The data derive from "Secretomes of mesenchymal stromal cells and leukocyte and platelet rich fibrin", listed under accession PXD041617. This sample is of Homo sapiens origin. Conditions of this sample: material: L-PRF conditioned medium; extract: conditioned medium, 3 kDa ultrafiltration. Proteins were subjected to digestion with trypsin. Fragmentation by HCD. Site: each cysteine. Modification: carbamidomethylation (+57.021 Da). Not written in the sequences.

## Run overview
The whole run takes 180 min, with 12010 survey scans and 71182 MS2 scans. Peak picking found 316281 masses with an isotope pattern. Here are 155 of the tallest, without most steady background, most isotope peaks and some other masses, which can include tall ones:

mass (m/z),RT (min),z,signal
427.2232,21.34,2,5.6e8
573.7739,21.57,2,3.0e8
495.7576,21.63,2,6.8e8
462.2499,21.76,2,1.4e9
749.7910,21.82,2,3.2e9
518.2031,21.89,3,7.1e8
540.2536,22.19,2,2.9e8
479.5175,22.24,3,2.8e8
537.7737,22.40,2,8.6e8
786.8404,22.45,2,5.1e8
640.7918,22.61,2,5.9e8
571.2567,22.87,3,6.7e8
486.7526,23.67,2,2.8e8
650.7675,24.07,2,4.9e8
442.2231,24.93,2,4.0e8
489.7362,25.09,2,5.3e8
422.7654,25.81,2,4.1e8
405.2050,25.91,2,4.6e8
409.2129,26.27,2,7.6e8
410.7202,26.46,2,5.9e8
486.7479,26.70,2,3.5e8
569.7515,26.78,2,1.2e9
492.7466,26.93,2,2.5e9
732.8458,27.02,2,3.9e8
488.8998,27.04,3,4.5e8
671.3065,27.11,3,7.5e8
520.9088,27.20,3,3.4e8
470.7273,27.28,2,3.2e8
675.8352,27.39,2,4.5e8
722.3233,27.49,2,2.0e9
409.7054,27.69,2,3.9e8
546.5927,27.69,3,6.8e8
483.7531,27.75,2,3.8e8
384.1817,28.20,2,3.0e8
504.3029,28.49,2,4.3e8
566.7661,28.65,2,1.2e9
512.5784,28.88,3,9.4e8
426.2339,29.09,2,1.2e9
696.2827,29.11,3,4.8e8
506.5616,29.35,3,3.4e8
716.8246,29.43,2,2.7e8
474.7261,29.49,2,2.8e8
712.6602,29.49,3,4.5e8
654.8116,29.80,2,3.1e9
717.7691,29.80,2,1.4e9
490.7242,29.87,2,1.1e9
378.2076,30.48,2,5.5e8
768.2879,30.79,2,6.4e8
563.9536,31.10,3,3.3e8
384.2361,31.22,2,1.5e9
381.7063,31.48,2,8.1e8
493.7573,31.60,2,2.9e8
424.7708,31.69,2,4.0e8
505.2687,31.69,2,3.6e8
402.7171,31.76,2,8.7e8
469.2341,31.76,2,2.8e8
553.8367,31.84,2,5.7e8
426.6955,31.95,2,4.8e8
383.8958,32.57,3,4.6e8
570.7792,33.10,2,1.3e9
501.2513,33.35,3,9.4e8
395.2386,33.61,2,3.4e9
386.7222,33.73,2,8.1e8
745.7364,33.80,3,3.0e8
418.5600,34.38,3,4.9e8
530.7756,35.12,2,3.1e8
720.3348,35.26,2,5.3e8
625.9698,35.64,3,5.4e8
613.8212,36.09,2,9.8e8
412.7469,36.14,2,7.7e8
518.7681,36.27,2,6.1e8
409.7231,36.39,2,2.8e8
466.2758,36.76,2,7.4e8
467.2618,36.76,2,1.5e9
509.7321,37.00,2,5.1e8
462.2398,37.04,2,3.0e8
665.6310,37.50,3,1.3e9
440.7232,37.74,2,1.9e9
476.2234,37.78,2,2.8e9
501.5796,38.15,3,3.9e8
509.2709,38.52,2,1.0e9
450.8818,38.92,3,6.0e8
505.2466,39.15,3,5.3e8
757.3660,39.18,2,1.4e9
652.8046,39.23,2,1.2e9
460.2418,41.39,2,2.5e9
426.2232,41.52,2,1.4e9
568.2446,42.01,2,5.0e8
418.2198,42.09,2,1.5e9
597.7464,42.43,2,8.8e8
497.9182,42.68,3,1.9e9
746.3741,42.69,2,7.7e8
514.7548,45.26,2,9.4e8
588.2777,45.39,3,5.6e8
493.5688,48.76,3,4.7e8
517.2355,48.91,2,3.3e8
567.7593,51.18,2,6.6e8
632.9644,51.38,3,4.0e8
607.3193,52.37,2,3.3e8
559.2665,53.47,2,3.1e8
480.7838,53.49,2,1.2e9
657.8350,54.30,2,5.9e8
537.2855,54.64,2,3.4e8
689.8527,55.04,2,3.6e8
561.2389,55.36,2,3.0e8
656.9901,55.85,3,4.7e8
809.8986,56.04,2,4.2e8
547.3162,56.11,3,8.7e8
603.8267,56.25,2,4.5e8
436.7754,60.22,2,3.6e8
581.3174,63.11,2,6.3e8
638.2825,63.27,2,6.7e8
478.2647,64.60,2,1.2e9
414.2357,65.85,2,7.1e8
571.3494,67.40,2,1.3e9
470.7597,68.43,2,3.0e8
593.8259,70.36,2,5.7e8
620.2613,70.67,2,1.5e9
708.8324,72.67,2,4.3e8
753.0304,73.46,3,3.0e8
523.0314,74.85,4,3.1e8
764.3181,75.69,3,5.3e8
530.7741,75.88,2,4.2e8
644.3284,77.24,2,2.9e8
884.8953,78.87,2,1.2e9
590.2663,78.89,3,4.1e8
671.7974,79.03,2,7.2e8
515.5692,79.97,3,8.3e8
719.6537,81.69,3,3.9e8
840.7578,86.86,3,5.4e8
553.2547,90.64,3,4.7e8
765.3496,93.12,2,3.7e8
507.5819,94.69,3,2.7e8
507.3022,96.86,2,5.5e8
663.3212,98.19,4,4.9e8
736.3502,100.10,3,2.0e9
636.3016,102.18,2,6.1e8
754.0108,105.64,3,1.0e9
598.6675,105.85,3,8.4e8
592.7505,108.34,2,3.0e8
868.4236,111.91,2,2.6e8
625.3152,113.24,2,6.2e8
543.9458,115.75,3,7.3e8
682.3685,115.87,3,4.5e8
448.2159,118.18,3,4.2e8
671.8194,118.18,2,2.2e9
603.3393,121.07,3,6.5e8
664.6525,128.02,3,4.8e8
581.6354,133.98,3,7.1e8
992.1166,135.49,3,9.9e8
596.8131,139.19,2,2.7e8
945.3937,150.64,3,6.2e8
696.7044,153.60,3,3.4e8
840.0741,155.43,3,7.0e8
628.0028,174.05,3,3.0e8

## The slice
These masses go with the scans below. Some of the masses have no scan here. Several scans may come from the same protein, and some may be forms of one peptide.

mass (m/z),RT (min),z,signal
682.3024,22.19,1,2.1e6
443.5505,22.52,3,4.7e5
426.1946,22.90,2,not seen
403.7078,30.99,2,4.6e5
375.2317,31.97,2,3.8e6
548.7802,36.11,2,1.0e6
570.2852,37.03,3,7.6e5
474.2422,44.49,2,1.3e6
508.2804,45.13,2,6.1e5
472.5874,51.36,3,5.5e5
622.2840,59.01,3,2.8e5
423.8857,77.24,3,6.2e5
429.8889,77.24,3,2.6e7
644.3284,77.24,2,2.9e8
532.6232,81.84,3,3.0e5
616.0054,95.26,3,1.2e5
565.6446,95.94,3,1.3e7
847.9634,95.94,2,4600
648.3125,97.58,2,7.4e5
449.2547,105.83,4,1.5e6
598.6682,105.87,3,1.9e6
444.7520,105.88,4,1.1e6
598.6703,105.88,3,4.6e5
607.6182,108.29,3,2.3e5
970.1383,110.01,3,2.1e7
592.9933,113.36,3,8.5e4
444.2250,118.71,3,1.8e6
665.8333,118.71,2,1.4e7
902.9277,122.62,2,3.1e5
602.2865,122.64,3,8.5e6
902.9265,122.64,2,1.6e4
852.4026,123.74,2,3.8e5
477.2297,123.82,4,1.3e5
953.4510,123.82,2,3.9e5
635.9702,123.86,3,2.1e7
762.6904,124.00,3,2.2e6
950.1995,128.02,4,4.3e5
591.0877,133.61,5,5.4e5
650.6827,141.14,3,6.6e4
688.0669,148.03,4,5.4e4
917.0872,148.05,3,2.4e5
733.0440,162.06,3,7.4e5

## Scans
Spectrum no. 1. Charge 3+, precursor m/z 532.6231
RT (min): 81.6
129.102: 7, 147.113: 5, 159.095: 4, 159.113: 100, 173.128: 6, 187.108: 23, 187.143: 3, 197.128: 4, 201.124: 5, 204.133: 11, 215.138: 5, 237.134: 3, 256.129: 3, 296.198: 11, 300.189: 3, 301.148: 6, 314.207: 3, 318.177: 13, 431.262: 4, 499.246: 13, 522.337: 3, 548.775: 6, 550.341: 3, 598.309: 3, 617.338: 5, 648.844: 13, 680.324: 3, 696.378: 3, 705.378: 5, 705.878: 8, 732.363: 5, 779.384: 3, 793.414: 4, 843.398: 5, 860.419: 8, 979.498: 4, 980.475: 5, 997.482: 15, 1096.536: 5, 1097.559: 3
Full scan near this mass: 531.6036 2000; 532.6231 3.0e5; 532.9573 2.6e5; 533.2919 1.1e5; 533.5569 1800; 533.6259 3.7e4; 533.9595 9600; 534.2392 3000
Fragment assignments:
147.113	y1
204.133	y2
318.177	y3
431.262	y4
617.338	y5
732.363	y6
860.419	y7
997.482	y8
499.246	y8(2+)
1096.536	y9
548.775	y9(2+)
598.309	y10(2+)
648.844	y11(2+)
705.378	y12(2+)
187.108	b2
300.189	b3
129.102	y1-H2O
301.148	y3-NH3
843.398	y7-NH3
980.475	y8-NH3
696.378	y12-H2O(2+)
159.113	a2
173.128	internal TV-CO
187.143	internal LT-CO
197.128	internal LT-H2O
201.124	internal TV
215.138	internal LT
237.134	internal VH
296.198	internal VLT-H2O
314.207	internal VLT
705.878	y12(2+) isotope
Plausible peptides: {"SVLTVVHQDWLNGK": "99%"}
From: Immunoglobulin heavy constant gamma 2 (IGHG2, P01859)

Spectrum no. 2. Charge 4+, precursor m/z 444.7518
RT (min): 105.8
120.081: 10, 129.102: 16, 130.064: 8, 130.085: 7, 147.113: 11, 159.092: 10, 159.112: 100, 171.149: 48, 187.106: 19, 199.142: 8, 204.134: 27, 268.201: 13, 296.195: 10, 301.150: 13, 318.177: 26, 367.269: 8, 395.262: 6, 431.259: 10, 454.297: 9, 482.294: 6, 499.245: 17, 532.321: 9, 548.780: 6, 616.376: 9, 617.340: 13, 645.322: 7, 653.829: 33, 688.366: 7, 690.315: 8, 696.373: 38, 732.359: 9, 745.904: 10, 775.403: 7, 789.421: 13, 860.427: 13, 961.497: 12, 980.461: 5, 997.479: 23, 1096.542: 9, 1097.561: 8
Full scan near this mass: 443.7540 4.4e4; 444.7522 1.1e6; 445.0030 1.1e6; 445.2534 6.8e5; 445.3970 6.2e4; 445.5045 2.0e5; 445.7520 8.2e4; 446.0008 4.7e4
Compared with scan 1, the neutral mass is about 180.13 Da heavier. Shared peaks include that scan's y4, y5, y6, y7, y8, y8(2+), y9 and y9(2+).
Fragment assignments:
147.113	y1
204.134	y2
318.177	y3
431.259	y4
617.340	y5
732.359	y6
860.427	y7
997.479	y8
499.245	y8(2+)
1096.542	y9
548.780	y9(2+)
696.373	y12(2+)
745.904	y13(2+)
789.421	y14(2+)
199.142	b2
129.102	y1-H2O
130.085	y1-NH3
187.106	y2-NH3
301.150	y3-NH3
980.461	y8-NH3
171.149	a2
296.195	internal VLT(-h2o)
395.262	internal VLT(-h2o)V
159.092	immonium W
Plausible peptides: {"VVSVLT(-h2o)VVHQDWLNGK": "85%", "something unlisted": "15%"}
From: Immunoglobulin heavy constant gamma 2 (IGHG2, P01859)

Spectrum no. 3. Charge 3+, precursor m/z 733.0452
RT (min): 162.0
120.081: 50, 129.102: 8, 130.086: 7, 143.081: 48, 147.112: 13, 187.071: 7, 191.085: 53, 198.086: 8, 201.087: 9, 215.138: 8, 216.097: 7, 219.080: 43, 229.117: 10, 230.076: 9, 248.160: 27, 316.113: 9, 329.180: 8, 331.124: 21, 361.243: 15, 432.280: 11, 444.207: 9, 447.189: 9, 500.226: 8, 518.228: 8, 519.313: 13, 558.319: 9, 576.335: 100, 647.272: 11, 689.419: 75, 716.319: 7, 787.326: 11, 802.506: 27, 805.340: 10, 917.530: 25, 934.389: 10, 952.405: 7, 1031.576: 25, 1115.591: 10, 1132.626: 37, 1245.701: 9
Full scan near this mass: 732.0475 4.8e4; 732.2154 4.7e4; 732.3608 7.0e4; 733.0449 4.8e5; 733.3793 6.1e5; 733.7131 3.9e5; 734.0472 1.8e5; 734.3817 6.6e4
Fragment assignments:
147.112	y1
248.160	y2
361.243	y3
432.280	y4
519.313	y5
576.335	y6
689.419	y7
802.506	y8
917.530	y9
1031.576	y10
1132.626	y11
1245.701	y12
219.080	b2
447.189	b4
518.228	b5
647.272	b6
805.340	b8
952.405	b9
129.102	y1-H2O
130.086	y1-NH3
558.319	y6-H2O
1115.591	y11-NH3
787.326	b8-H2O
934.389	b9-H2O
191.085	a2
187.071	internal DA
198.086	internal TN-H2O
201.087	internal AE
215.138	internal IT
216.097	internal TN
229.117	internal LD
230.076	internal ND
316.113	internal DAE
329.180	internal ITN
331.124	internal TND
444.207	internal ITND
120.081	immonium F
Plausible peptides: {"SMLDAEASFITNDLLGSALTK": "90%"}
From: Inter-alpha-trypsin inhibitor heavy chain H3 (ITIH3, Q06033)

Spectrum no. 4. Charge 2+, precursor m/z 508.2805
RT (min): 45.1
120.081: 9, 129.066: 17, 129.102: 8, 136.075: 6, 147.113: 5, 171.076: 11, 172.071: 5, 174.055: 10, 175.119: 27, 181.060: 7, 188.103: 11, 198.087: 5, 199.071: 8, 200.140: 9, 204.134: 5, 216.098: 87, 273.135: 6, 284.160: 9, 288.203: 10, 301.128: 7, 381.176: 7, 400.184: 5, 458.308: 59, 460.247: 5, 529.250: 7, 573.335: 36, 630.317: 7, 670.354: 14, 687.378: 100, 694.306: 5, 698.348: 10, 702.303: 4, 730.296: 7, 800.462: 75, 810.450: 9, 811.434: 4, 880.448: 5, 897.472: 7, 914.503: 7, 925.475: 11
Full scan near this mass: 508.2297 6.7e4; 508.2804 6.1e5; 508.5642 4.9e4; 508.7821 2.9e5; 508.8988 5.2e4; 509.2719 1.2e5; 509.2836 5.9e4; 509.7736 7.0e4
Fragment assignments:
175.119	y1
288.203	y2
458.308	y4
573.335	y5
687.378	y6
800.462	y7
914.503	y8
216.098	b2
670.354	y6-NH3
897.472	y8-NH3
198.087	b2-H2O
199.071	b2-NH3
188.103	a2
400.184	internal INDG
Plausible peptides: {"TNINDGLLR": "99%"}
From: Inter-alpha-trypsin inhibitor heavy chain H3 (ITIH3, Q06033)

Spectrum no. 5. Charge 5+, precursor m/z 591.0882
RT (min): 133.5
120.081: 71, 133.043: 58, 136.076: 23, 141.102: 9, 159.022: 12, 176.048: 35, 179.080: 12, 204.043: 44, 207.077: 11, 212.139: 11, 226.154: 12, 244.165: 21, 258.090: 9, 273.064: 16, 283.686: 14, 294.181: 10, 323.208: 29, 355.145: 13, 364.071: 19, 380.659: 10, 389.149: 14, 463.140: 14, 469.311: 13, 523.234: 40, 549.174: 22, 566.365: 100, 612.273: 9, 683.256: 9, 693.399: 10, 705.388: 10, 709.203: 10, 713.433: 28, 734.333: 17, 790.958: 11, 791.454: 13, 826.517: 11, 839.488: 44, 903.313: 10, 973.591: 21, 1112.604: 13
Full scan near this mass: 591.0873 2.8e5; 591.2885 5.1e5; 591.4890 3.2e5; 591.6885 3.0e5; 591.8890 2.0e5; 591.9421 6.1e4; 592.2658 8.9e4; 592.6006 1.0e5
Fragment assignments:
244.165	y2
469.311	y4
566.365	y5
283.686	y5(2+)
713.433	y6
826.517	y7
973.591	y8
790.958	y15(2+)
839.488	y16(2+)
204.043	b1
364.071	b2
463.140	b3
226.154	y2-H2O
176.048	a1
258.090	internal CP
294.181	internal PPV
323.208	internal PPK
355.145	internal CPP
389.149	internal CVE
523.234	internal PPCPA
549.174	internal CVEC
120.081	immonium F
133.043	immonium C(cam)
791.454	y15(2+) isotope
Plausible peptides: {"(carb)-CCVECPPCPAPPVAGPSVFLFPPKPK": "40%", "something unlisted": "60%"}
From: Immunoglobulin heavy constant gamma 2 (IGHG2, P01859), if the peptide is right

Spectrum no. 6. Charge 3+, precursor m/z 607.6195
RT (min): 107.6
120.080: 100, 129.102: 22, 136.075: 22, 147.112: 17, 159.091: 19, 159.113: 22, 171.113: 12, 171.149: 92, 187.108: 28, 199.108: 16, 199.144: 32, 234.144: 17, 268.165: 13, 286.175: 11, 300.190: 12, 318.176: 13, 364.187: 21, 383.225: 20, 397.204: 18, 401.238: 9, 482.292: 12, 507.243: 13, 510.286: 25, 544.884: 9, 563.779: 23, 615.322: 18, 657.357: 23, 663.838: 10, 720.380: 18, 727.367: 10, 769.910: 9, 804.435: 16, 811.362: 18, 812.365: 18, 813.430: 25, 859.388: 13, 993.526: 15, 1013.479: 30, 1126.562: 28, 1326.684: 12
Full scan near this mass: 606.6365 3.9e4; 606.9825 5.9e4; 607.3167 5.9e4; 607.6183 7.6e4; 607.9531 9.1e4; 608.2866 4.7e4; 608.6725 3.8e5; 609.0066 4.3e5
Fragment assignments:
147.112	y1
234.144	y2
397.204	y3
510.286	y4
657.357	y5
804.435	y6
199.108	b2
129.102	y1-H2O
171.113	a2
268.165	a3
364.187	internal LYS
120.080	immonium F
136.075	immonium Y
Plausible peptides: {"TPPM(ox)LDSDGSFFLYSK": "80%", "TPP(ox)MLDSDGSFFLYSK": "5%"}
From: Immunoglobulin heavy constant gamma 2 (IGHG2, P01859) (or a close relative)

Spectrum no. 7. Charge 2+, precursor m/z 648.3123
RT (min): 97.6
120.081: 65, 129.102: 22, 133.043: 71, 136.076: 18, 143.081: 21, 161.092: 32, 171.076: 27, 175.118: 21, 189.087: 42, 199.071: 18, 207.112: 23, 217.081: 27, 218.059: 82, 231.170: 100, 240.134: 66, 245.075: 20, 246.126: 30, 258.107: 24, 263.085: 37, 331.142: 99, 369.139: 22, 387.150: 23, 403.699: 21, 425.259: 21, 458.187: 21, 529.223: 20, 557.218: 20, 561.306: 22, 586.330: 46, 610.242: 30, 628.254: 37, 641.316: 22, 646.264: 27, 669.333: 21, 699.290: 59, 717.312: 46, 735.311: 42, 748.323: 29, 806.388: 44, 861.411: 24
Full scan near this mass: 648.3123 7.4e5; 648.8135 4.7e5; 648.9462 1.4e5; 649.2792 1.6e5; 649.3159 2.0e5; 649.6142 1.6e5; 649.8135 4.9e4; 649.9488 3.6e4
Fragment assignments:
231.170	y2
561.306	y5
189.087	b2
735.311	b8
171.076	b2-H2O
258.107	b3-H2O
387.150	b4-H2O
646.264	b7-H2O
717.312	b8-H2O
161.092	a2
331.142	internal LGC
133.043	immonium C(cam)
Plausible peptides: {"STSESTAALGCLV": "75%", "something unlisted": "25%"}
From: Immunoglobulin heavy constant gamma 2 (IGHG2, P01859) (or a close relative), if the peptide is right

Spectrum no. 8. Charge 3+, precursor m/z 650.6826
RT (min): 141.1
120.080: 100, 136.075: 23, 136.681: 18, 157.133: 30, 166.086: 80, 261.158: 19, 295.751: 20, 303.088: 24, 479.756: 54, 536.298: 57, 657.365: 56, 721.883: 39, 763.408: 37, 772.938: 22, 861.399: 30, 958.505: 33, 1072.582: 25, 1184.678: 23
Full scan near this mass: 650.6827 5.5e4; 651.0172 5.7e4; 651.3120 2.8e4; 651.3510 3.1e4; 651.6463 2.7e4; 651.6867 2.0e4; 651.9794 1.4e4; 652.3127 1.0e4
Fragment assignments:
166.086	y1
958.505	b9
479.756	b9(2+)
536.298	b10(2+)
1184.678	b11
657.365	b12(2+)
721.883	b13(2+)
261.158	y2-H2O
763.408	b14-H2O(2+)
157.133	a2
120.080	immonium F
Plausible peptides: {"AISLEHAVHIIEETQLF": "90%"}
From: Semaphorin-4D (SEMA4D, Q92854)

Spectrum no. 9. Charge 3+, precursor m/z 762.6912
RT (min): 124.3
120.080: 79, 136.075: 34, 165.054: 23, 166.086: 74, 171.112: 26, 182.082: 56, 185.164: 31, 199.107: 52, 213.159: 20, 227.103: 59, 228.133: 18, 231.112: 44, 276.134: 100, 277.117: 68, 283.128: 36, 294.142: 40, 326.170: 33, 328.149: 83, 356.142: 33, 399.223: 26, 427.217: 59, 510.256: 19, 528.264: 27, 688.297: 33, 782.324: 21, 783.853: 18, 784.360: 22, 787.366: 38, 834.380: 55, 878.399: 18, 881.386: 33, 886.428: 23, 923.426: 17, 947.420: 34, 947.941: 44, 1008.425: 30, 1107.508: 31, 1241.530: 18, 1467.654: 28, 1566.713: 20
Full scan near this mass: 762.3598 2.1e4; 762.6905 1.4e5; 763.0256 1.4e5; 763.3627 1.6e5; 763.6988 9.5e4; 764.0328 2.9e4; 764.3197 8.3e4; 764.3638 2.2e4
Fragment assignments:
166.086	y1
294.142	y2
199.107	b2
328.149	b3
427.217	b4
528.264	b5
688.297	b6
787.366	b7
886.428	b8
834.380	b15(2+)
947.420	b17(2+)
276.134	y2-H2O
277.117	y2-NH3
510.256	b5-H2O
171.112	a2
399.223	a4
227.103	internal PE
228.133	internal VQ
326.170	internal PEV
120.080	immonium F
Plausible peptides: {"TPEVTCVVVDVSHEDPEVQF": "99%"}
From: Immunoglobulin heavy constant gamma 2 (IGHG2, P01859) (or a close relative)

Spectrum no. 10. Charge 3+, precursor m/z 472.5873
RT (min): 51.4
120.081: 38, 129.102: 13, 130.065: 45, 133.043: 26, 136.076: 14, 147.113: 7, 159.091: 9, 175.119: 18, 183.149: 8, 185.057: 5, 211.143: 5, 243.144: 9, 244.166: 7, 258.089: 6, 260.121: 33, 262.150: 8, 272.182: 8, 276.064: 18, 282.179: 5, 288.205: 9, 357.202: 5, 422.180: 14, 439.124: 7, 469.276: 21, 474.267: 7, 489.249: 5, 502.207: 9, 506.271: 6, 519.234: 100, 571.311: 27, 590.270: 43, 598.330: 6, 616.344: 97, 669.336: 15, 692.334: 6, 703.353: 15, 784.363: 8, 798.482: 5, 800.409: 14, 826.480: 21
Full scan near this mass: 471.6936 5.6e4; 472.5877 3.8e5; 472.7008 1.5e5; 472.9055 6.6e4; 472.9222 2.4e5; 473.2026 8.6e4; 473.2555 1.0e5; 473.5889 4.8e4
Fragment assignments:
175.119	y1
262.150	y2
422.180	y3
519.234	y4
260.121	y4(2+)
590.270	y5
703.353	y6
800.409	y7
469.276	b5
616.344	b6
357.202	b7(2+)
826.480	b8
502.207	y4-NH3
598.330	b6-H2O
798.482	a8
183.149	internal PL-CO
211.143	internal PL
258.089	internal PC
282.179	internal PLA
120.081	immonium F
133.043	immonium C(cam)
Plausible peptides: {"KGPSVFPLAPCSR": "99%"}
From: Immunoglobulin heavy constant gamma 2 (IGHG2, P01859) (or a close relative)

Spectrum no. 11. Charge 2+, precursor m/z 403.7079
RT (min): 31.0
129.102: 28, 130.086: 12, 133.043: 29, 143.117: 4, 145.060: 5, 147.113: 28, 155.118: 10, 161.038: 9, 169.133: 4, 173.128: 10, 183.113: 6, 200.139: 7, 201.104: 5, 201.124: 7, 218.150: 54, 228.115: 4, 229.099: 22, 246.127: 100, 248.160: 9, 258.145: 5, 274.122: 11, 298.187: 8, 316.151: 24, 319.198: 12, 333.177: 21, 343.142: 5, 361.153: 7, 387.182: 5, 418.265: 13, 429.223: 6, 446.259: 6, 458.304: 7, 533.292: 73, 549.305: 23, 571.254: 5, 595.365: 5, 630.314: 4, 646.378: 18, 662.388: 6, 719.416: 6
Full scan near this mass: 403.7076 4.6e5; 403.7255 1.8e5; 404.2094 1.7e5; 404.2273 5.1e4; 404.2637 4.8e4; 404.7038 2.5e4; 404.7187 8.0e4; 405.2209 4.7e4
Fragment assignments:
147.113	y1
218.150	y2
333.177	y3
446.259	y4
533.292	y5
646.378	y6
274.122	b2
361.153	b3
129.102	y1-H2O
130.086	y1-NH3
200.139	y2-H2O
201.124	y2-NH3
316.151	y3-NH3
258.145	y5-H2O(2+)
343.142	b3-H2O
571.254	b5-H2O
133.043	a1
246.127	a2
Plausible peptides: {"CLSLDAK": "99%"}
From: Oxidized low-density lipoprotein receptor 1 (OLR1, P78380)

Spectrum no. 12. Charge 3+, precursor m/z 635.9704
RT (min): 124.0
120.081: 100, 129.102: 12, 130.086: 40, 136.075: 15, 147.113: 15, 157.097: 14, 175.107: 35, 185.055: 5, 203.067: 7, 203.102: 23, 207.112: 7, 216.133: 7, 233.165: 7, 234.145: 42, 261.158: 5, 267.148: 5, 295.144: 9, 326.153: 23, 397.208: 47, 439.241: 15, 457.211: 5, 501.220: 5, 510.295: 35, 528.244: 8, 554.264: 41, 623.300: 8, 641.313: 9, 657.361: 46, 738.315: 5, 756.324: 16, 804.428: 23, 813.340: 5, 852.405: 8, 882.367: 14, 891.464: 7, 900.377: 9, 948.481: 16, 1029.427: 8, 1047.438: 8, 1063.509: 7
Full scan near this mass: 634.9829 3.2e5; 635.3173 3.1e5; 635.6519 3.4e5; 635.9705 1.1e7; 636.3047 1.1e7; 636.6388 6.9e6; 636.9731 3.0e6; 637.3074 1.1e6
Fragment assignments:
147.113	y1
234.145	y2
510.295	y4
657.361	y5
804.428	y6
891.464	y7
948.481	y8
1063.509	y9
852.405	y15(2+)
203.102	b2
397.208	b4
528.244	b5
129.102	y1-H2O
130.086	y1-NH3
216.133	y2-H2O
175.107	a2
185.055	internal DS-H2O
203.067	internal DS
233.165	internal FL-CO
261.158	internal FL
267.148	internal FF-CO
295.144	internal FF
326.153	internal PPM
457.211	internal PMLD
554.264	internal PPMLD
120.081	immonium F
136.075	immonium Y
Plausible peptides: {"TTPPMLDSDGSFFLYSK": "99%"}
From: Immunoglobulin heavy constant gamma 2 (IGHG2, P01859) (or a close relative)

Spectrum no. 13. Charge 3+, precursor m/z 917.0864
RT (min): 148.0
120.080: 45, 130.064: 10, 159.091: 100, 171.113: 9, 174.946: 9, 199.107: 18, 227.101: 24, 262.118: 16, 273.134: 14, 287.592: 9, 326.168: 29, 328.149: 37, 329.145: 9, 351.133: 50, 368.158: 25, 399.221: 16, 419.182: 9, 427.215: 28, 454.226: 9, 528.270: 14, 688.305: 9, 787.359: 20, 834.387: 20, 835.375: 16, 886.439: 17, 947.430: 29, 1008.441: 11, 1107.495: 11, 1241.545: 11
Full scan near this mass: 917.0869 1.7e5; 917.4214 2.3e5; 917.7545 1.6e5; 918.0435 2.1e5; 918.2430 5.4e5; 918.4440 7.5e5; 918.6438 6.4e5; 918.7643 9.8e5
Compared with scan 9, this peptide measures about 463.19 Da heavier. The peaks in common include that scan's b3, b4, b5, b6, b7, b8, b15(2+) and b17(2+).
Fragment assignments:
368.158	y2
199.107	b2
328.149	b3
427.215	b4
528.270	b5
688.305	b6
787.359	b7
886.439	b8
834.387	b15(2+)
947.430	b17(2+)
171.113	a2
399.221	a4
227.101	internal PE
262.118	internal FN
326.168	internal PEV
454.226	internal PEVQ
120.080	immonium F
159.091	immonium W
Plausible peptides: {"TPEVTCVVVDVSHEDPEVQFNWY": "90%"}
From: Immunoglobulin heavy constant gamma 2 (IGHG2, P01859)

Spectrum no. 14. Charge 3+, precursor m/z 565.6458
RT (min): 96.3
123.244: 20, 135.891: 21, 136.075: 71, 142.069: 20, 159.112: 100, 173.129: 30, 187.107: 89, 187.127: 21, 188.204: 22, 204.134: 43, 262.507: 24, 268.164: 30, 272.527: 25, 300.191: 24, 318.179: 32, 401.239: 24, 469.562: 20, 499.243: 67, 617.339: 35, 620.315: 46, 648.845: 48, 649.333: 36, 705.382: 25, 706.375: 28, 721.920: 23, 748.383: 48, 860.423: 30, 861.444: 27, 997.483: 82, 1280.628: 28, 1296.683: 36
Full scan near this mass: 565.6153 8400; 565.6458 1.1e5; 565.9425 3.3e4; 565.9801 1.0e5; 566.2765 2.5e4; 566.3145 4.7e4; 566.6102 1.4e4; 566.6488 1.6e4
Compared with scan 1, this peptide measures about 99.07 Da heavier. The peaks in common include scan 1's y2, y3, y5, y7, y8, y8(2+), y11(2+) and y12(2+).
Fragment assignments:
204.134	y2
318.179	y3
617.339	y5
860.423	y7
997.483	y8
499.243	y8(2+)
1296.683	y11
648.845	y11(2+)
705.382	y12(2+)
187.107	b2
268.164	b3-H2O
159.112	a2
300.191	internal SVL
401.239	internal SVLT
Plausible peptides: {"VSVLTVVHQDWLNGK": "99%"}
From: Immunoglobulin heavy constant gamma 2 (IGHG2, P01859)

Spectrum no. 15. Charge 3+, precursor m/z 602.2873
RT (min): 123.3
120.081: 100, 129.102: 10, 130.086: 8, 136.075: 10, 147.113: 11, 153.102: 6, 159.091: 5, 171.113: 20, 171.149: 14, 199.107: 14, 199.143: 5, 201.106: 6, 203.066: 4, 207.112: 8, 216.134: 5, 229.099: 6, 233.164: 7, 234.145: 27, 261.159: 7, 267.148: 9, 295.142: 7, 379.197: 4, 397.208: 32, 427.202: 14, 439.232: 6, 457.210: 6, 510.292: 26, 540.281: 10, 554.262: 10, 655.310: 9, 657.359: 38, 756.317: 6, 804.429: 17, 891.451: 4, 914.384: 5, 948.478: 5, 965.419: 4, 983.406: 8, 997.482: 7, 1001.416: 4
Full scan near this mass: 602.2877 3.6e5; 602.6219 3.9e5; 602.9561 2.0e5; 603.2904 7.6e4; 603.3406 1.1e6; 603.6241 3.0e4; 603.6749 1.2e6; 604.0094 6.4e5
Compared with scan 12, the neutral mass is about 101.05 Da lighter. Recurring here: that scan's y1, y2, y4, y5, y6, y7 and y8. Moved by the same mass: scan 12's b5 to 427.202 (b4 here).
Fragment assignments:
147.113	y1
234.145	y2
397.208	y3
510.292	y4
657.359	y5
804.429	y6
891.451	y7
948.478	y8
199.107	b2
427.202	b4
540.281	b5
655.310	b6
914.384	b9
1001.416	b10
129.102	y1-H2O
130.086	y1-NH3
216.134	y2-H2O
379.197	y3-H2O
983.406	b10-H2O
171.113	a2
201.106	internal PM-CO
203.066	internal DS
229.099	internal PM
233.164	internal FL-CO
261.159	internal FL
267.148	internal FF-CO
295.142	internal FF
457.210	internal PMLD
554.262	internal PPMLD
120.081	immonium F
136.075	immonium Y
Plausible peptides: {"TPPMLDSDGSFFLYSK": "99%"}
From: Immunoglobulin heavy constant gamma 2 (IGHG2, P01859) (or a close relative)

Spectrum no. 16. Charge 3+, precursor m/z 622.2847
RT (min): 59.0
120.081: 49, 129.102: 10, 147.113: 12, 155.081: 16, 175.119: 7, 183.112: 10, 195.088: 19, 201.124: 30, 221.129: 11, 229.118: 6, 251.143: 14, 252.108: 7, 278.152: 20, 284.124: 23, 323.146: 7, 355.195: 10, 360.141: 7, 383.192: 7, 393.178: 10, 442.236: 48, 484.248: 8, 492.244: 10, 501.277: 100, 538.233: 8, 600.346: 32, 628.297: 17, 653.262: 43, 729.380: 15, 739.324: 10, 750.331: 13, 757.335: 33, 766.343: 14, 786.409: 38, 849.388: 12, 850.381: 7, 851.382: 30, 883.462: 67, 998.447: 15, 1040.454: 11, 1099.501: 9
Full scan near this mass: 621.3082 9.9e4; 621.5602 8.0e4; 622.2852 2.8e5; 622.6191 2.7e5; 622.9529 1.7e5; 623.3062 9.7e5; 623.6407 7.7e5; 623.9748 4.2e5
Fragment assignments:
147.113	y1
278.152	y2
393.178	y3
492.244	y4
750.331	y6
851.382	y7
998.447	y8
1099.501	y9
195.088	b2
252.108	b3
323.146	b4
538.233	b6
653.262	b7
766.343	b8
129.102	y1-H2O
849.388	b9-H2O
850.381	b9-NH3
360.141	internal TEE
120.081	immonium F
Plausible peptides: {"GHGATNDLTFTEEVDMK": "99%"}
From: Inter-alpha-trypsin inhibitor heavy chain H3 (ITIH3, Q06033)

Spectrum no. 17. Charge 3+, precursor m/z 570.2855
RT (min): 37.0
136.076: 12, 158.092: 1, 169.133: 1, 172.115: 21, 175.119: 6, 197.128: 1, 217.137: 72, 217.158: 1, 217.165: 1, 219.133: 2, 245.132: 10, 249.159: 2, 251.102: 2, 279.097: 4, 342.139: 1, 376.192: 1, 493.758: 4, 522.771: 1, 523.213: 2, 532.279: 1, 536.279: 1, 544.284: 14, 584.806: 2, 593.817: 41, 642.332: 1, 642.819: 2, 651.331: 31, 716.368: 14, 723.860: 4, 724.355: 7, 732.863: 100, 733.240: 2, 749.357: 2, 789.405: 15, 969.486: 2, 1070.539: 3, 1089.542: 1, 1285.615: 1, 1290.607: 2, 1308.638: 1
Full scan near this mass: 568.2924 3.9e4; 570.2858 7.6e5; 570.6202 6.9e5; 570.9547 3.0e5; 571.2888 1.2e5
Fragment assignments:
175.119	y1
376.192	y3
532.279	y5
716.368	y7
493.758	y9(2+)
651.331	y12(2+)
732.863	y13(2+)
789.405	y14(2+)
245.132	b2
158.092	y1-NH3
969.486	y9-NH3
642.332	y12-H2O(2+)
642.819	y12-NH3(2+)
723.860	y13-H2O(2+)
724.355	y13-NH3(2+)
217.137	a2
136.076	immonium Y
Plausible peptides: {"MIYEVSNRPSGVSNR": "99%"}
From: Immunoglobulin lambda variable 2-14 (IGLV2-14, P01704)

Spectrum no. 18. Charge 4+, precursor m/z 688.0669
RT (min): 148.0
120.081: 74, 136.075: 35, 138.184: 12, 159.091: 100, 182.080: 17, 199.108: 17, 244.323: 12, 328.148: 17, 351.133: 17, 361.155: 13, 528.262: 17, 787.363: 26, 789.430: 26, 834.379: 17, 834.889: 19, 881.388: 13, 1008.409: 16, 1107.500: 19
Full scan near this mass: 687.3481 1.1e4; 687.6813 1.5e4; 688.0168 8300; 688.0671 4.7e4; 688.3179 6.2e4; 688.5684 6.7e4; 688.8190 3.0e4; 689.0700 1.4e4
Same neutral mass as scan 13, at another charge and at about the same time. The peaks in common include scan 13's b2, b3, b5, b7 and b15(2+).
Fragment assignments:
182.080	y1
199.108	b2
328.148	b3
528.262	b5
787.363	b7
834.379	b15(2+)
361.155	internal VTC
120.081	immonium F
136.075	immonium Y
159.091	immonium W
Plausible peptides: {"TPEVTCVVVDVSHEDPEVQFNWY": "90%"}
From: Immunoglobulin heavy constant gamma 2 (IGHG2, P01859)

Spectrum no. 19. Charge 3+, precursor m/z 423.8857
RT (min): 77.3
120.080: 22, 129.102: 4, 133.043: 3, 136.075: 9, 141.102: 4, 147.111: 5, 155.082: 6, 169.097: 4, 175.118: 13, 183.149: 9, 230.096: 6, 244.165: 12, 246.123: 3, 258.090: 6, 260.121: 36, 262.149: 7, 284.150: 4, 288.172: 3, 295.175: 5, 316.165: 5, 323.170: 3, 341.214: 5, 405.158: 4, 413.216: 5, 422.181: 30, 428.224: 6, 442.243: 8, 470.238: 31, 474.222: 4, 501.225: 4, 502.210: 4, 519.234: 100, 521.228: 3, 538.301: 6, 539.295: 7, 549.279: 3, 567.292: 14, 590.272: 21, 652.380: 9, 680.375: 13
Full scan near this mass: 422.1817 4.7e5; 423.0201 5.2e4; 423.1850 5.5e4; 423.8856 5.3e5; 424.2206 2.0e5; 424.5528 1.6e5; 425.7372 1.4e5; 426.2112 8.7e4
Compared with scan 10, the neutral mass is about 146.10 Da lighter. The peaks in common include scan 10's y1, y2, y3, y4, y4(2+) and y5. Shifted by that mass: scan 10's b5 to 323.170 (b4 here), b6 to 470.238 (b5 here), b8 to 680.375 (b7 here).
Fragment assignments:
175.118	y1
262.149	y2
422.181	y3
519.234	y4
260.121	y4(2+)
590.272	y5
155.082	b2
323.170	b4
470.238	b5
567.292	b6
680.375	b7
405.158	y3-NH3
501.225	y4-H2O
502.210	y4-NH3
549.279	b6-H2O
295.175	a4
442.243	a5
539.295	a6
652.380	a7
141.102	internal S(-h2o)V-CO
169.097	internal S(-h2o)V
230.096	internal PC-CO
258.090	internal PC
316.165	internal S(-h2o)VF
413.216	internal PS(-h2o)VF
120.080	immonium F
133.043	immonium C(cam)
Plausible peptides: {"GPS(-h2o)VFPLAPCSR": "85%", "something unlisted": "15%"}
From: Immunoglobulin heavy constant gamma 2 (IGHG2, P01859) (or a close relative)

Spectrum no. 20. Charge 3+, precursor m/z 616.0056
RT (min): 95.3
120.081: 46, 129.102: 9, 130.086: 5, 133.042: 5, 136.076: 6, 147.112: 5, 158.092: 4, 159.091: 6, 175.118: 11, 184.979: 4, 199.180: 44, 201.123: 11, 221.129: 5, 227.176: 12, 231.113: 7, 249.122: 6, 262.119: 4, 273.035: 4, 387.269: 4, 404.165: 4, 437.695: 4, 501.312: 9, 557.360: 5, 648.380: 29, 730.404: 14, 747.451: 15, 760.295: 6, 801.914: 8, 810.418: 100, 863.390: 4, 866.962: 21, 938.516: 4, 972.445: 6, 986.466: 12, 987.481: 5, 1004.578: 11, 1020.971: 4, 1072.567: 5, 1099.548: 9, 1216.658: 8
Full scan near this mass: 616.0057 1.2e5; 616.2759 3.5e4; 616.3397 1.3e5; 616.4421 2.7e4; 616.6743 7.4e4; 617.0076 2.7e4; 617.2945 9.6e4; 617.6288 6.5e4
Fragment assignments:
175.118	y1
387.269	y3
501.312	y4
648.380	y5
747.451	y6
1004.578	y9
1216.658	y11
730.404	y13(2+)
810.418	y14(2+)
866.962	y15(2+)
227.176	b2
986.466	b9
1099.548	b10
158.092	y1-NH3
801.914	y14-NH3(2+)
199.180	a2
262.119	internal FN
120.081	immonium F
133.042	immonium C(cam)
Plausible peptides: {"LICSRPDSGLVFNVLR": "99%"}
From: Semaphorin-4D (SEMA4D, Q92854)

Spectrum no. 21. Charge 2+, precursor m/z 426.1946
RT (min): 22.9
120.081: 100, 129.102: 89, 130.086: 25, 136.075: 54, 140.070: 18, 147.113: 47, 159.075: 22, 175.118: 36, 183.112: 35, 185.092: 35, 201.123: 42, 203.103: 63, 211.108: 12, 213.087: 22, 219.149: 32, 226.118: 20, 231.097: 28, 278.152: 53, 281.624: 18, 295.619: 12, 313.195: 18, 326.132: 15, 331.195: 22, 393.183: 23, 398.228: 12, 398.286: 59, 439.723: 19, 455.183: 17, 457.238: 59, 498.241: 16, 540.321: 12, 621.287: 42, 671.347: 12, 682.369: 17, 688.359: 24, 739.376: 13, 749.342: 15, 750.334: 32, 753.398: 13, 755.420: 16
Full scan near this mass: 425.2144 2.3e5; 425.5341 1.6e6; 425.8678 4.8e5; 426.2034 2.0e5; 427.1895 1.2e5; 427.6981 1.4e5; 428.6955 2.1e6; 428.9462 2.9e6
Against scan 16, this peptide measures about 1013.46 Da lighter. Recurring here: that scan's y1, y2, y3 and y6.
Fragment assignments:
147.113	y1
278.152	y2
393.183	y3
621.287	y5
750.334	y6
231.097	b2
129.102	y1-H2O
130.086	y1-NH3
213.087	b2-H2O
203.103	a2
Plausible peptides: {"TEEVDMK": "98%"}
From: Inter-alpha-trypsin inhibitor heavy chain H3 (ITIH3, Q06033) (or a close relative)

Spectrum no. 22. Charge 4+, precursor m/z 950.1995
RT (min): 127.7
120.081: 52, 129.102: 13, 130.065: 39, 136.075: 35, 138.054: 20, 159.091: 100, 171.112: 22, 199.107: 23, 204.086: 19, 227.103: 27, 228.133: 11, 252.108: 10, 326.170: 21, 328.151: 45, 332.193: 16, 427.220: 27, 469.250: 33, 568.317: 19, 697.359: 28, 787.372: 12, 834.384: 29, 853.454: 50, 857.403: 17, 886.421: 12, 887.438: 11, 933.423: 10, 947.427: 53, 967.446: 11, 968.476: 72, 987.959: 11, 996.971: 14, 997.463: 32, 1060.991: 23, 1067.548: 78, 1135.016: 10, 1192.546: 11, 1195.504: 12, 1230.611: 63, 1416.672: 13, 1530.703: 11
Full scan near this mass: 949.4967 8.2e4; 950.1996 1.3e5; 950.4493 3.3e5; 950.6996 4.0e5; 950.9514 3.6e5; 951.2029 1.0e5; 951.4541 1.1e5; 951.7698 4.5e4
Compared with scan 18, the neutral mass is about 1048.53 Da heavier. The peaks in common include that scan's b2, b3, b7 and b15(2+). Shifted by that mass: scan 18's y1 to 1230.611 (y11 here).
Fragment assignments:
332.193	y3
469.250	y4
568.317	y5
697.359	y6
853.454	y8
968.476	y9
1067.548	y10
1230.611	y11
1416.672	y12
199.107	b2
328.151	b3
427.220	b4
787.372	b7
886.421	b8
834.384	b15(2+)
947.427	b17(2+)
996.971	b18(2+)
1060.991	b19(2+)
129.102	y1-H2O
987.959	b18-H2O(2+)
171.112	a2
227.103	internal PE
228.133	internal VQ
252.108	internal HN
326.170	internal PEV
120.081	immonium F
136.075	immonium Y
159.091	immonium W
Plausible peptides: {"TPEVTCVVVDVSHEDPEVQFNWYVDGVEVHNAK": "99%"}
From: Immunoglobulin heavy constant gamma 2 (IGHG2, P01859)

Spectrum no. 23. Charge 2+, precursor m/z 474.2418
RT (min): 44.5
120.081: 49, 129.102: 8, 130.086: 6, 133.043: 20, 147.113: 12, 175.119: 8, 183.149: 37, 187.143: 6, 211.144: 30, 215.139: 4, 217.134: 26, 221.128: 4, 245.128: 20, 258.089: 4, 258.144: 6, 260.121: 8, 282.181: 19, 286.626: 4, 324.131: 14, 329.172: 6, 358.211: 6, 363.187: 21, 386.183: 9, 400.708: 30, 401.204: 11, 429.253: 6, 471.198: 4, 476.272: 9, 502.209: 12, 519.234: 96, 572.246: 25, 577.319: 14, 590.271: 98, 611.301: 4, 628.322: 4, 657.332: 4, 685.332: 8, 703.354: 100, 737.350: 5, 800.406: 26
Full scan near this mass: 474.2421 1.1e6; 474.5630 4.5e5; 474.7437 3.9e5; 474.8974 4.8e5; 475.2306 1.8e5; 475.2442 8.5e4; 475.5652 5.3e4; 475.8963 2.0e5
Relative to scan 10, this peptide measures about 468.27 Da lighter. Shared peaks include that scan's y1, y4, y4(2+), y5, y6 and y7. Shifted by that mass: scan 10's b8 to 358.211 (b3 here).
Fragment assignments:
175.119	y1
519.234	y4
260.121	y4(2+)
590.271	y5
703.354	y6
800.406	y7
400.708	y7(2+)
245.128	b2
358.211	b3
429.253	b4
502.209	y4-NH3
217.134	a2
183.149	internal PL-CO
211.144	internal PL
258.089	internal PC
282.181	internal PLA
120.081	immonium F
133.043	immonium C(cam)
Plausible peptides: {"FPLAPCSR": "99%"}
From: Immunoglobulin heavy constant gamma 2 (IGHG2, P01859) (or a close relative)

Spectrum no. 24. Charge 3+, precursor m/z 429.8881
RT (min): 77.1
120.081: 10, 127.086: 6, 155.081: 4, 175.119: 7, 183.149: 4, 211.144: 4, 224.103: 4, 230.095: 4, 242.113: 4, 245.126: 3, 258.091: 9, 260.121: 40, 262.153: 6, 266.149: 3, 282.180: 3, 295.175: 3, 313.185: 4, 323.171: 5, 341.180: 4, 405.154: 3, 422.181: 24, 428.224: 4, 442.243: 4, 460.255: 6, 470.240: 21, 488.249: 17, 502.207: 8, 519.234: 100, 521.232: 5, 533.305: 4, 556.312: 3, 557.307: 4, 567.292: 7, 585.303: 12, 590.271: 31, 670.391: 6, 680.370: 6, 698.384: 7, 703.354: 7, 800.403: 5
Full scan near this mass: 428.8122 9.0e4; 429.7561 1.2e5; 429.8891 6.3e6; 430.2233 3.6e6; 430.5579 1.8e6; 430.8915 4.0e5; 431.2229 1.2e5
Against scan 19, this peptide measures about 18.01 Da heavier. Shared peaks include scan 19's b2, y1, y2, y3, y4, y4(2+) and y5. Shifted by that mass: that scan's b4 to 341.180, b5 to 488.249, b6 to 585.303, b7 to 698.384.
Fragment assignments:
175.119	y1
262.153	y2
422.181	y3
519.234	y4
260.121	y4(2+)
590.271	y5
703.354	y6
800.403	y7
567.292	y10(2+)
155.081	b2
242.113	b3
341.180	b4
488.249	b5
585.303	b6
698.384	b7
245.126	y2-NH3
405.154	y3-NH3
502.207	y4-NH3
224.103	b3-H2O
323.171	b4-H2O
470.240	b5-H2O
680.370	b7-H2O
127.086	a2
313.185	a4
460.255	a5
557.307	a6
670.391	a7
183.149	internal PL-CO
211.144	internal PL
230.095	internal PC-CO
258.091	internal PC
282.180	internal PLA
120.081	immonium F
Plausible peptides: {"GPSVFPLAPCSR": "99%"}
From: Immunoglobulin heavy constant gamma 2 (IGHG2, P01859) (or a close relative)

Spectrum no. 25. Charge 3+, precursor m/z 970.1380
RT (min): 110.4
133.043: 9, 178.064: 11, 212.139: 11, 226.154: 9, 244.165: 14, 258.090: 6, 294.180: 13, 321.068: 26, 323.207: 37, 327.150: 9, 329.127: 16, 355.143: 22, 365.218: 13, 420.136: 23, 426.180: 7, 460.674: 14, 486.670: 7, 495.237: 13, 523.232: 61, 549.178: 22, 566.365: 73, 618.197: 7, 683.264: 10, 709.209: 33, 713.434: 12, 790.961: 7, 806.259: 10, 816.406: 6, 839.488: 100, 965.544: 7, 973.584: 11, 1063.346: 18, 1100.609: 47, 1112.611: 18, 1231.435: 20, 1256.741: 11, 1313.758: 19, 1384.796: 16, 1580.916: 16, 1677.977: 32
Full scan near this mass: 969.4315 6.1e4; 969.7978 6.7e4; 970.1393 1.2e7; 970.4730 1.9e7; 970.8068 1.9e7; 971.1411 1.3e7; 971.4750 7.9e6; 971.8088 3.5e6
Fragment assignments:
244.165	y2
566.365	y5
713.434	y6
973.584	y8
1256.741	y11
1313.758	y12
1384.796	y13
1580.916	y15
790.961	y15(2+)
1677.977	y16
839.488	y16(2+)
1100.609	y21(2+)
321.068	b2
420.136	b3
549.178	b4
709.209	b5
806.259	b6
1063.346	b8
1231.435	b10
226.154	y2-H2O
133.043	a1
258.090	internal CP
294.180	internal PPV
323.207	internal PPK
329.127	internal CPA
355.143	internal CPP
365.218	internal APPV
426.180	internal PCPA
523.232	internal PPCPA
Plausible peptides: {"CCVECPPCPAPPVAGPSVFLFPPKPK": "99%"}
From: Immunoglobulin heavy constant gamma 2 (IGHG2, P01859)

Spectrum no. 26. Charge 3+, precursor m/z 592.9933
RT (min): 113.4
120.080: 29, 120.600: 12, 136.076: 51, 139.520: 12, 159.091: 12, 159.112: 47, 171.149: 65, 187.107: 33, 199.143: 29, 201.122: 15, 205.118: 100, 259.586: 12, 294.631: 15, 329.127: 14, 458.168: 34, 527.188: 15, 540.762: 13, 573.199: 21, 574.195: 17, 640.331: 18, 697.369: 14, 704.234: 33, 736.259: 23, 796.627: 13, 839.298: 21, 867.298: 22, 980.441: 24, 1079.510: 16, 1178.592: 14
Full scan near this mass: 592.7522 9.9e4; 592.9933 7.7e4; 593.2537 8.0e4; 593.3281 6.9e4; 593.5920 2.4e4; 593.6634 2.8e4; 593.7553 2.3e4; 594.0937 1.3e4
Fragment assignments:
980.441	y8
1079.510	y9
1178.592	y10
640.331	y11(2+)
199.143	b2
187.107	y2-NH3
171.149	a2
159.091	immonium W
Plausible peptides: {"VVSVLTVVHQDWLN(-nh3)GK": "20%", "VVSVLTVVHQ(-nh3)DWLNGK": "15%", "something unlisted": "65%"}
From: Immunoglobulin heavy constant gamma 2 (IGHG2, P01859), if the peptide is right

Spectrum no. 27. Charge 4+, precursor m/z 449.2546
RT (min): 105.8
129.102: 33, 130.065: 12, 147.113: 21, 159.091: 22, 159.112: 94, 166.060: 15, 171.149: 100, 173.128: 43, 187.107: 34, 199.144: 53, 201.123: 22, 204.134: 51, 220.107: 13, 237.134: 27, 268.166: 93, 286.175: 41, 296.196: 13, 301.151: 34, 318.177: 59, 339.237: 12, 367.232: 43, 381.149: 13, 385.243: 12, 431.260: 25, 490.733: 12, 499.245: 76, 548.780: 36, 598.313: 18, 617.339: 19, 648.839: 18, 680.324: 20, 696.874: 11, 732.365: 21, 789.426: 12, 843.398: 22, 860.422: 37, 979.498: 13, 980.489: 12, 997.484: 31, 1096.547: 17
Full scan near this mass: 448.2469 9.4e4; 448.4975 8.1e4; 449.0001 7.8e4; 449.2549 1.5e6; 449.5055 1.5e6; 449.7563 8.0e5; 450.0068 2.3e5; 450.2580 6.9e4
Relative to scan 2, this peptide measures about 18.01 Da heavier. Shared peaks include scan 2's y4, y5, y6, y7, y8, y8(2+), y9 and y9(2+).
Fragment assignments:
147.113	y1
204.134	y2
318.177	y3
431.260	y4
617.339	y5
732.365	y6
860.422	y7
997.484	y8
499.245	y8(2+)
1096.547	y9
548.780	y9(2+)
598.313	y10(2+)
648.839	y11(2+)
199.144	b2
286.175	b3
385.243	b4
129.102	y1-H2O
187.107	y2-NH3
301.151	y3-NH3
843.398	y7-NH3
490.733	y8-NH3(2+)
789.426	y14-H2O(2+)
268.166	b3-H2O
367.232	b4-H2O
171.149	a2
173.128	internal TV-CO
201.123	internal TV
237.134	internal VH
381.149	internal HQD
159.091	immonium W
Plausible peptides: {"VVSVLTVVHQDWLNGK": "99%"}
From: Immunoglobulin heavy constant gamma 2 (IGHG2, P01859)

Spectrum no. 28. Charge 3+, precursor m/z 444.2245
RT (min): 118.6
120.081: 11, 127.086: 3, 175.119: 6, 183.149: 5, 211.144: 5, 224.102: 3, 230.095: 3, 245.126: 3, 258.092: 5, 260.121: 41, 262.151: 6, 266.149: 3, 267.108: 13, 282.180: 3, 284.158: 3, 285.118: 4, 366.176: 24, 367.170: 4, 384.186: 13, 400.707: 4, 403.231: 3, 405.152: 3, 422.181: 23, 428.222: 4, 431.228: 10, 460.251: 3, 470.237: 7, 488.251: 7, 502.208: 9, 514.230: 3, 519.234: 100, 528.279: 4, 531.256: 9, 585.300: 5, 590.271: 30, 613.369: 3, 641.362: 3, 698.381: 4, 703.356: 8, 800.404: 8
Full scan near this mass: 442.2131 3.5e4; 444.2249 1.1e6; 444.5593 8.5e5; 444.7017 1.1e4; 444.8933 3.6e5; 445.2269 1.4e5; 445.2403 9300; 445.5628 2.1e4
Relative to scan 24, this peptide measures about 43.01 Da heavier. Recurring here: scan 24's y1, y2, y3, y4, y4(2+), y5, y6 and y7. Moved by the same mass: scan 24's b3 to 285.118, b4 to 384.186, b5 to 531.256.
Fragment assignments:
175.119	y1
262.151	y2
422.181	y3
519.234	y4
260.121	y4(2+)
590.271	y5
703.356	y6
800.404	y7
400.707	y7(2+)
285.118	b3
384.186	b4
531.256	b5
245.126	y2-NH3
405.152	y3-NH3
502.208	y4-NH3
267.108	b3-H2O
366.176	b4-H2O
183.149	internal PL-CO
211.144	internal PL
230.095	internal PC-CO
258.092	internal PC
266.149	internal PSV-H2O
282.180	internal PLA
284.158	internal PSV
431.228	internal PSVF
528.279	internal PSVFP
641.362	internal PSVFPL
120.081	immonium F
Plausible peptides: {"(carb)-GPSVFPLAPCSR": "90%"}
From: Immunoglobulin heavy constant gamma 2 (IGHG2, P01859) (or a close relative)

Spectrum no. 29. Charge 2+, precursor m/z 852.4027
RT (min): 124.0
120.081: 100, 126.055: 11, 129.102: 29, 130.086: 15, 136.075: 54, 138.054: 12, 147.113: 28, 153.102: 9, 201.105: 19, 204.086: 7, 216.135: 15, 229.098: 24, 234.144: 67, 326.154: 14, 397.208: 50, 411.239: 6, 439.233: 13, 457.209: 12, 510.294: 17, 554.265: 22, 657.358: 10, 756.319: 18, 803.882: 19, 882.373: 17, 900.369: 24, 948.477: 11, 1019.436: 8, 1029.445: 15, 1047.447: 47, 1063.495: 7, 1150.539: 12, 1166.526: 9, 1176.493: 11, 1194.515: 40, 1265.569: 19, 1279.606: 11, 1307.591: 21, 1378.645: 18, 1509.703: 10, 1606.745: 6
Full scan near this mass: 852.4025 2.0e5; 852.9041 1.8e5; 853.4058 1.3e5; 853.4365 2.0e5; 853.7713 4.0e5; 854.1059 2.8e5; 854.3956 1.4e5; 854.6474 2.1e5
Relative to scan 15, the neutral mass is about 101.05 Da lighter. The peaks in common include that scan's y1, y2, y3, y4, y5 and y8. Shifted by that mass: that scan's b4 to 326.154 (b3 here), b5 to 439.233 (b4 here), b6 to 554.265 (b5 here), b10 to 900.369 (b9 here).
Fragment assignments:
147.113	y1
234.144	y2
397.208	y3
510.294	y4
657.358	y5
948.477	y8
1063.495	y9
1150.539	y10
1265.569	y11
1378.645	y12
1509.703	y13
1606.745	y14
803.882	y14(2+)
326.154	b3
439.233	b4
554.265	b5
756.319	b7
900.369	b9
1047.447	b10
1194.515	b11
1307.591	b12
129.102	y1-H2O
130.086	y1-NH3
216.135	y2-H2O
882.373	b9-H2O
1029.445	b10-H2O
1176.493	b11-H2O
411.239	a4
1279.606	a12
201.105	internal PM-CO
229.098	internal PM
457.209	internal PMLD
120.081	immonium F
136.075	immonium Y
Plausible peptides: {"PPMLDSDGSFFLYSK": "99%"}
From: Immunoglobulin heavy constant gamma 2 (IGHG2, P01859) (or a close relative)

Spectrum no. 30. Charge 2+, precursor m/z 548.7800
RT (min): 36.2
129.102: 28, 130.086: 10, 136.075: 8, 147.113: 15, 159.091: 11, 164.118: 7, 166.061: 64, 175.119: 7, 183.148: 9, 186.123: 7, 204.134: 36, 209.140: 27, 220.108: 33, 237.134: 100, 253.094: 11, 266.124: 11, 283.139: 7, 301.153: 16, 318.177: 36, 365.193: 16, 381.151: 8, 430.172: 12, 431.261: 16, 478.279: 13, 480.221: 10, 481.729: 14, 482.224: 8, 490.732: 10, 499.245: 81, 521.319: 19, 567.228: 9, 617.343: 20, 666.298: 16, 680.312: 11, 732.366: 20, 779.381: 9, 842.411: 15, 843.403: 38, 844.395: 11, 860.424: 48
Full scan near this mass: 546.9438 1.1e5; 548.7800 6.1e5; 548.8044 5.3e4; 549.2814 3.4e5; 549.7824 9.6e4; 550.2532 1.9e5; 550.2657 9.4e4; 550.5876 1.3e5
Relative to scan 1, this peptide measures about 499.30 Da lighter. Shared peaks include scan 1's y1, y2, y3, y4, y5, y6, y7 and y8(2+).
Fragment assignments:
147.113	y1
204.134	y2
318.177	y3
431.261	y4
617.343	y5
732.366	y6
860.424	y7
499.245	y8(2+)
237.134	b2
365.193	b3
480.221	b4
666.298	b5
779.381	b6
129.102	y1-H2O
130.086	y1-NH3
186.123	y2-H2O
301.153	y3-NH3
842.411	y7-H2O
843.403	y7-NH3
490.732	y8-NH3(2+)
209.140	a2
266.124	internal HQ
381.151	internal HQD
430.172	internal QDW
567.228	internal HQDW
159.091	immonium W
Plausible peptides: {"VHQDWLNGK": "99%"}
From: Immunoglobulin heavy constant gamma 2 (IGHG2, P01859)

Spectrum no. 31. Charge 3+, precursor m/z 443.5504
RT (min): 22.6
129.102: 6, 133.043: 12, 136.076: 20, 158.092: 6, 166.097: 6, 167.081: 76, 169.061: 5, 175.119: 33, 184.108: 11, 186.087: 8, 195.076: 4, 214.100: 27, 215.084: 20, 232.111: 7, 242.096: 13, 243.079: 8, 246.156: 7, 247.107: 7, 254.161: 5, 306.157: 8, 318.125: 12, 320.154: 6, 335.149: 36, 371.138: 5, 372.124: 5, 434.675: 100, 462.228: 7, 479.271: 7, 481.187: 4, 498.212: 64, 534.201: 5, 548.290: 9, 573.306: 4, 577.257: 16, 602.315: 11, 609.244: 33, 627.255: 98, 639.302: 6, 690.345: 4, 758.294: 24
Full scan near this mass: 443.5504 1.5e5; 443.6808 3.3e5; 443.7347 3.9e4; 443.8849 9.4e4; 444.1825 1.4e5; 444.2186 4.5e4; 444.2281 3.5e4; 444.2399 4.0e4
Fragment assignments:
175.119	y1
246.156	y2
462.228	y4
577.257	y5
690.345	y6
254.161	b2
479.271	b5
639.302	b6
320.154	b6(2+)
158.092	y1-NH3
133.043	immonium C(cam)
Plausible peptides: {"PRPGACIDSEAR": "90%"}
From: Semaphorin-4D (SEMA4D, Q92854)

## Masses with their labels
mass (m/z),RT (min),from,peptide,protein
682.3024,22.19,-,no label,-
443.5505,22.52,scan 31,PRPGACIDSEAR,SEMA4D
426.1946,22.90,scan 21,TEEVDMK,ITIH3 (or a close relative)
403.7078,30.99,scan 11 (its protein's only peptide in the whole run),CLSLDAK,OLR1 (rests on one peptide)
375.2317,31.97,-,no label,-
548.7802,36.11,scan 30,VHQDWLNGK,IGHG2
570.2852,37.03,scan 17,MIYEVSNRPSGVSNR,IGLV2-14
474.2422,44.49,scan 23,FPLAPCSR,IGHG2 (or a close relative)
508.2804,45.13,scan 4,TNINDGLLR,ITIH3
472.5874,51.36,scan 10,KGPSVFPLAPCSR,IGHG2 (or a close relative)
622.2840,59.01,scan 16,GHGATNDLTFTEEVDMK,ITIH3
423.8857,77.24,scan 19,GPS(-h2o)VFPLAPCSR,IGHG2 (or a close relative)
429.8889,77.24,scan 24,GPSVFPLAPCSR,IGHG2 (or a close relative)
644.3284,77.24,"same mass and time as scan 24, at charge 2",GPSVFPLAPCSR,IGHG2 (or a close relative)
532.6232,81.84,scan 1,SVLTVVHQDWLNGK,IGHG2
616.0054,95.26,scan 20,LICSRPDSGLVFNVLR,SEMA4D
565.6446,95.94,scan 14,VSVLTVVHQDWLNGK,IGHG2
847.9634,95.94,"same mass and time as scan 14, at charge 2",VSVLTVVHQDWLNGK,IGHG2
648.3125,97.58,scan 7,STSESTAALGCLV (uncertain),"IGHG2 (or a close relative), if the peptide is right"
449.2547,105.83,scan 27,VVSVLTVVHQDWLNGK,IGHG2
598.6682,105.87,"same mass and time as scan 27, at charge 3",VVSVLTVVHQDWLNGK,IGHG2
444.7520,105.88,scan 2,VVSVLT(-h2o)VVHQDWLNGK,IGHG2
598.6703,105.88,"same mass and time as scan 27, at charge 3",VVSVLTVVHQDWLNGK,IGHG2
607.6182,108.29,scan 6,TPPM(ox)LDSDGSFFLYSK (site uncertain),IGHG2 (or a close relative)
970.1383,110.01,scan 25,CCVECPPCPAPPVAGPSVFLFPPKPK,IGHG2
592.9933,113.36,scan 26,VVSVLTVVHQDWLN(-nh3)GK (only a guess),"IGHG2, if the peptide is right"
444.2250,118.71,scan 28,(carb)-GPSVFPLAPCSR,IGHG2 (or a close relative)
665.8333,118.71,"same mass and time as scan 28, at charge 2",(carb)-GPSVFPLAPCSR,IGHG2 (or a close relative)
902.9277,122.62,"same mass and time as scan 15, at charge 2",TPPMLDSDGSFFLYSK,IGHG2 (or a close relative)
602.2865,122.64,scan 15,TPPMLDSDGSFFLYSK,IGHG2 (or a close relative)
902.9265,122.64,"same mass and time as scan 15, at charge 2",TPPMLDSDGSFFLYSK,IGHG2 (or a close relative)
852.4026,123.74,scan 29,PPMLDSDGSFFLYSK,IGHG2 (or a close relative)
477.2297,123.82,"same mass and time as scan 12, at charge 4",TTPPMLDSDGSFFLYSK,IGHG2 (or a close relative)
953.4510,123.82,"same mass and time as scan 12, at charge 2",TTPPMLDSDGSFFLYSK,IGHG2 (or a close relative)
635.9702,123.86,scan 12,TTPPMLDSDGSFFLYSK,IGHG2 (or a close relative)
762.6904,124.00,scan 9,TPEVTCVVVDVSHEDPEVQF,IGHG2 (or a close relative)
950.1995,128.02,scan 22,TPEVTCVVVDVSHEDPEVQFNWYVDGVEVHNAK,IGHG2
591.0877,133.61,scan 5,(carb)-CCVECPPCPAPPVAGPSVFLFPPKPK (only a guess),"IGHG2, if the peptide is right"
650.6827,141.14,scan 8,AISLEHAVHIIEETQLF,SEMA4D
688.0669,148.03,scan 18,TPEVTCVVVDVSHEDPEVQFNWY,IGHG2
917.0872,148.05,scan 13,TPEVTCVVVDVSHEDPEVQFNWY,IGHG2
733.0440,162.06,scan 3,SMLDAEASFITNDLLGSALTK,ITIH3

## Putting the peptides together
- Scans 1, 2, 6, 9, 10, 12, 13, 14, 15, 18, 19, 22, 23, 24, 25, 27, 28, 29 and 30: 14 peptides of Immunoglobulin heavy constant gamma 2 (IGHG2, P01859). These scans cover residues 4-16, 102-127, 135-167, 181-196 and 272-288 of its 395 residues. 7 of the peptides could also come from a close relative. Scans 5, 7 and 26 may belong here too.
- Scans 3, 4, 16 and 21: 4 peptides of Inter-alpha-trypsin inhibitor heavy chain H3 (ITIH3, Q06033). These scans cover residues 195-215, 360-368 and 521-537 of its 890 residues. 1 of the peptides could also come from a close relative.
- Scans 8, 20 and 31: 3 peptides of Semaphorin-4D (SEMA4D, Q92854). These scans cover residues 279-294, 365-376 and 451-467 of its 862 residues.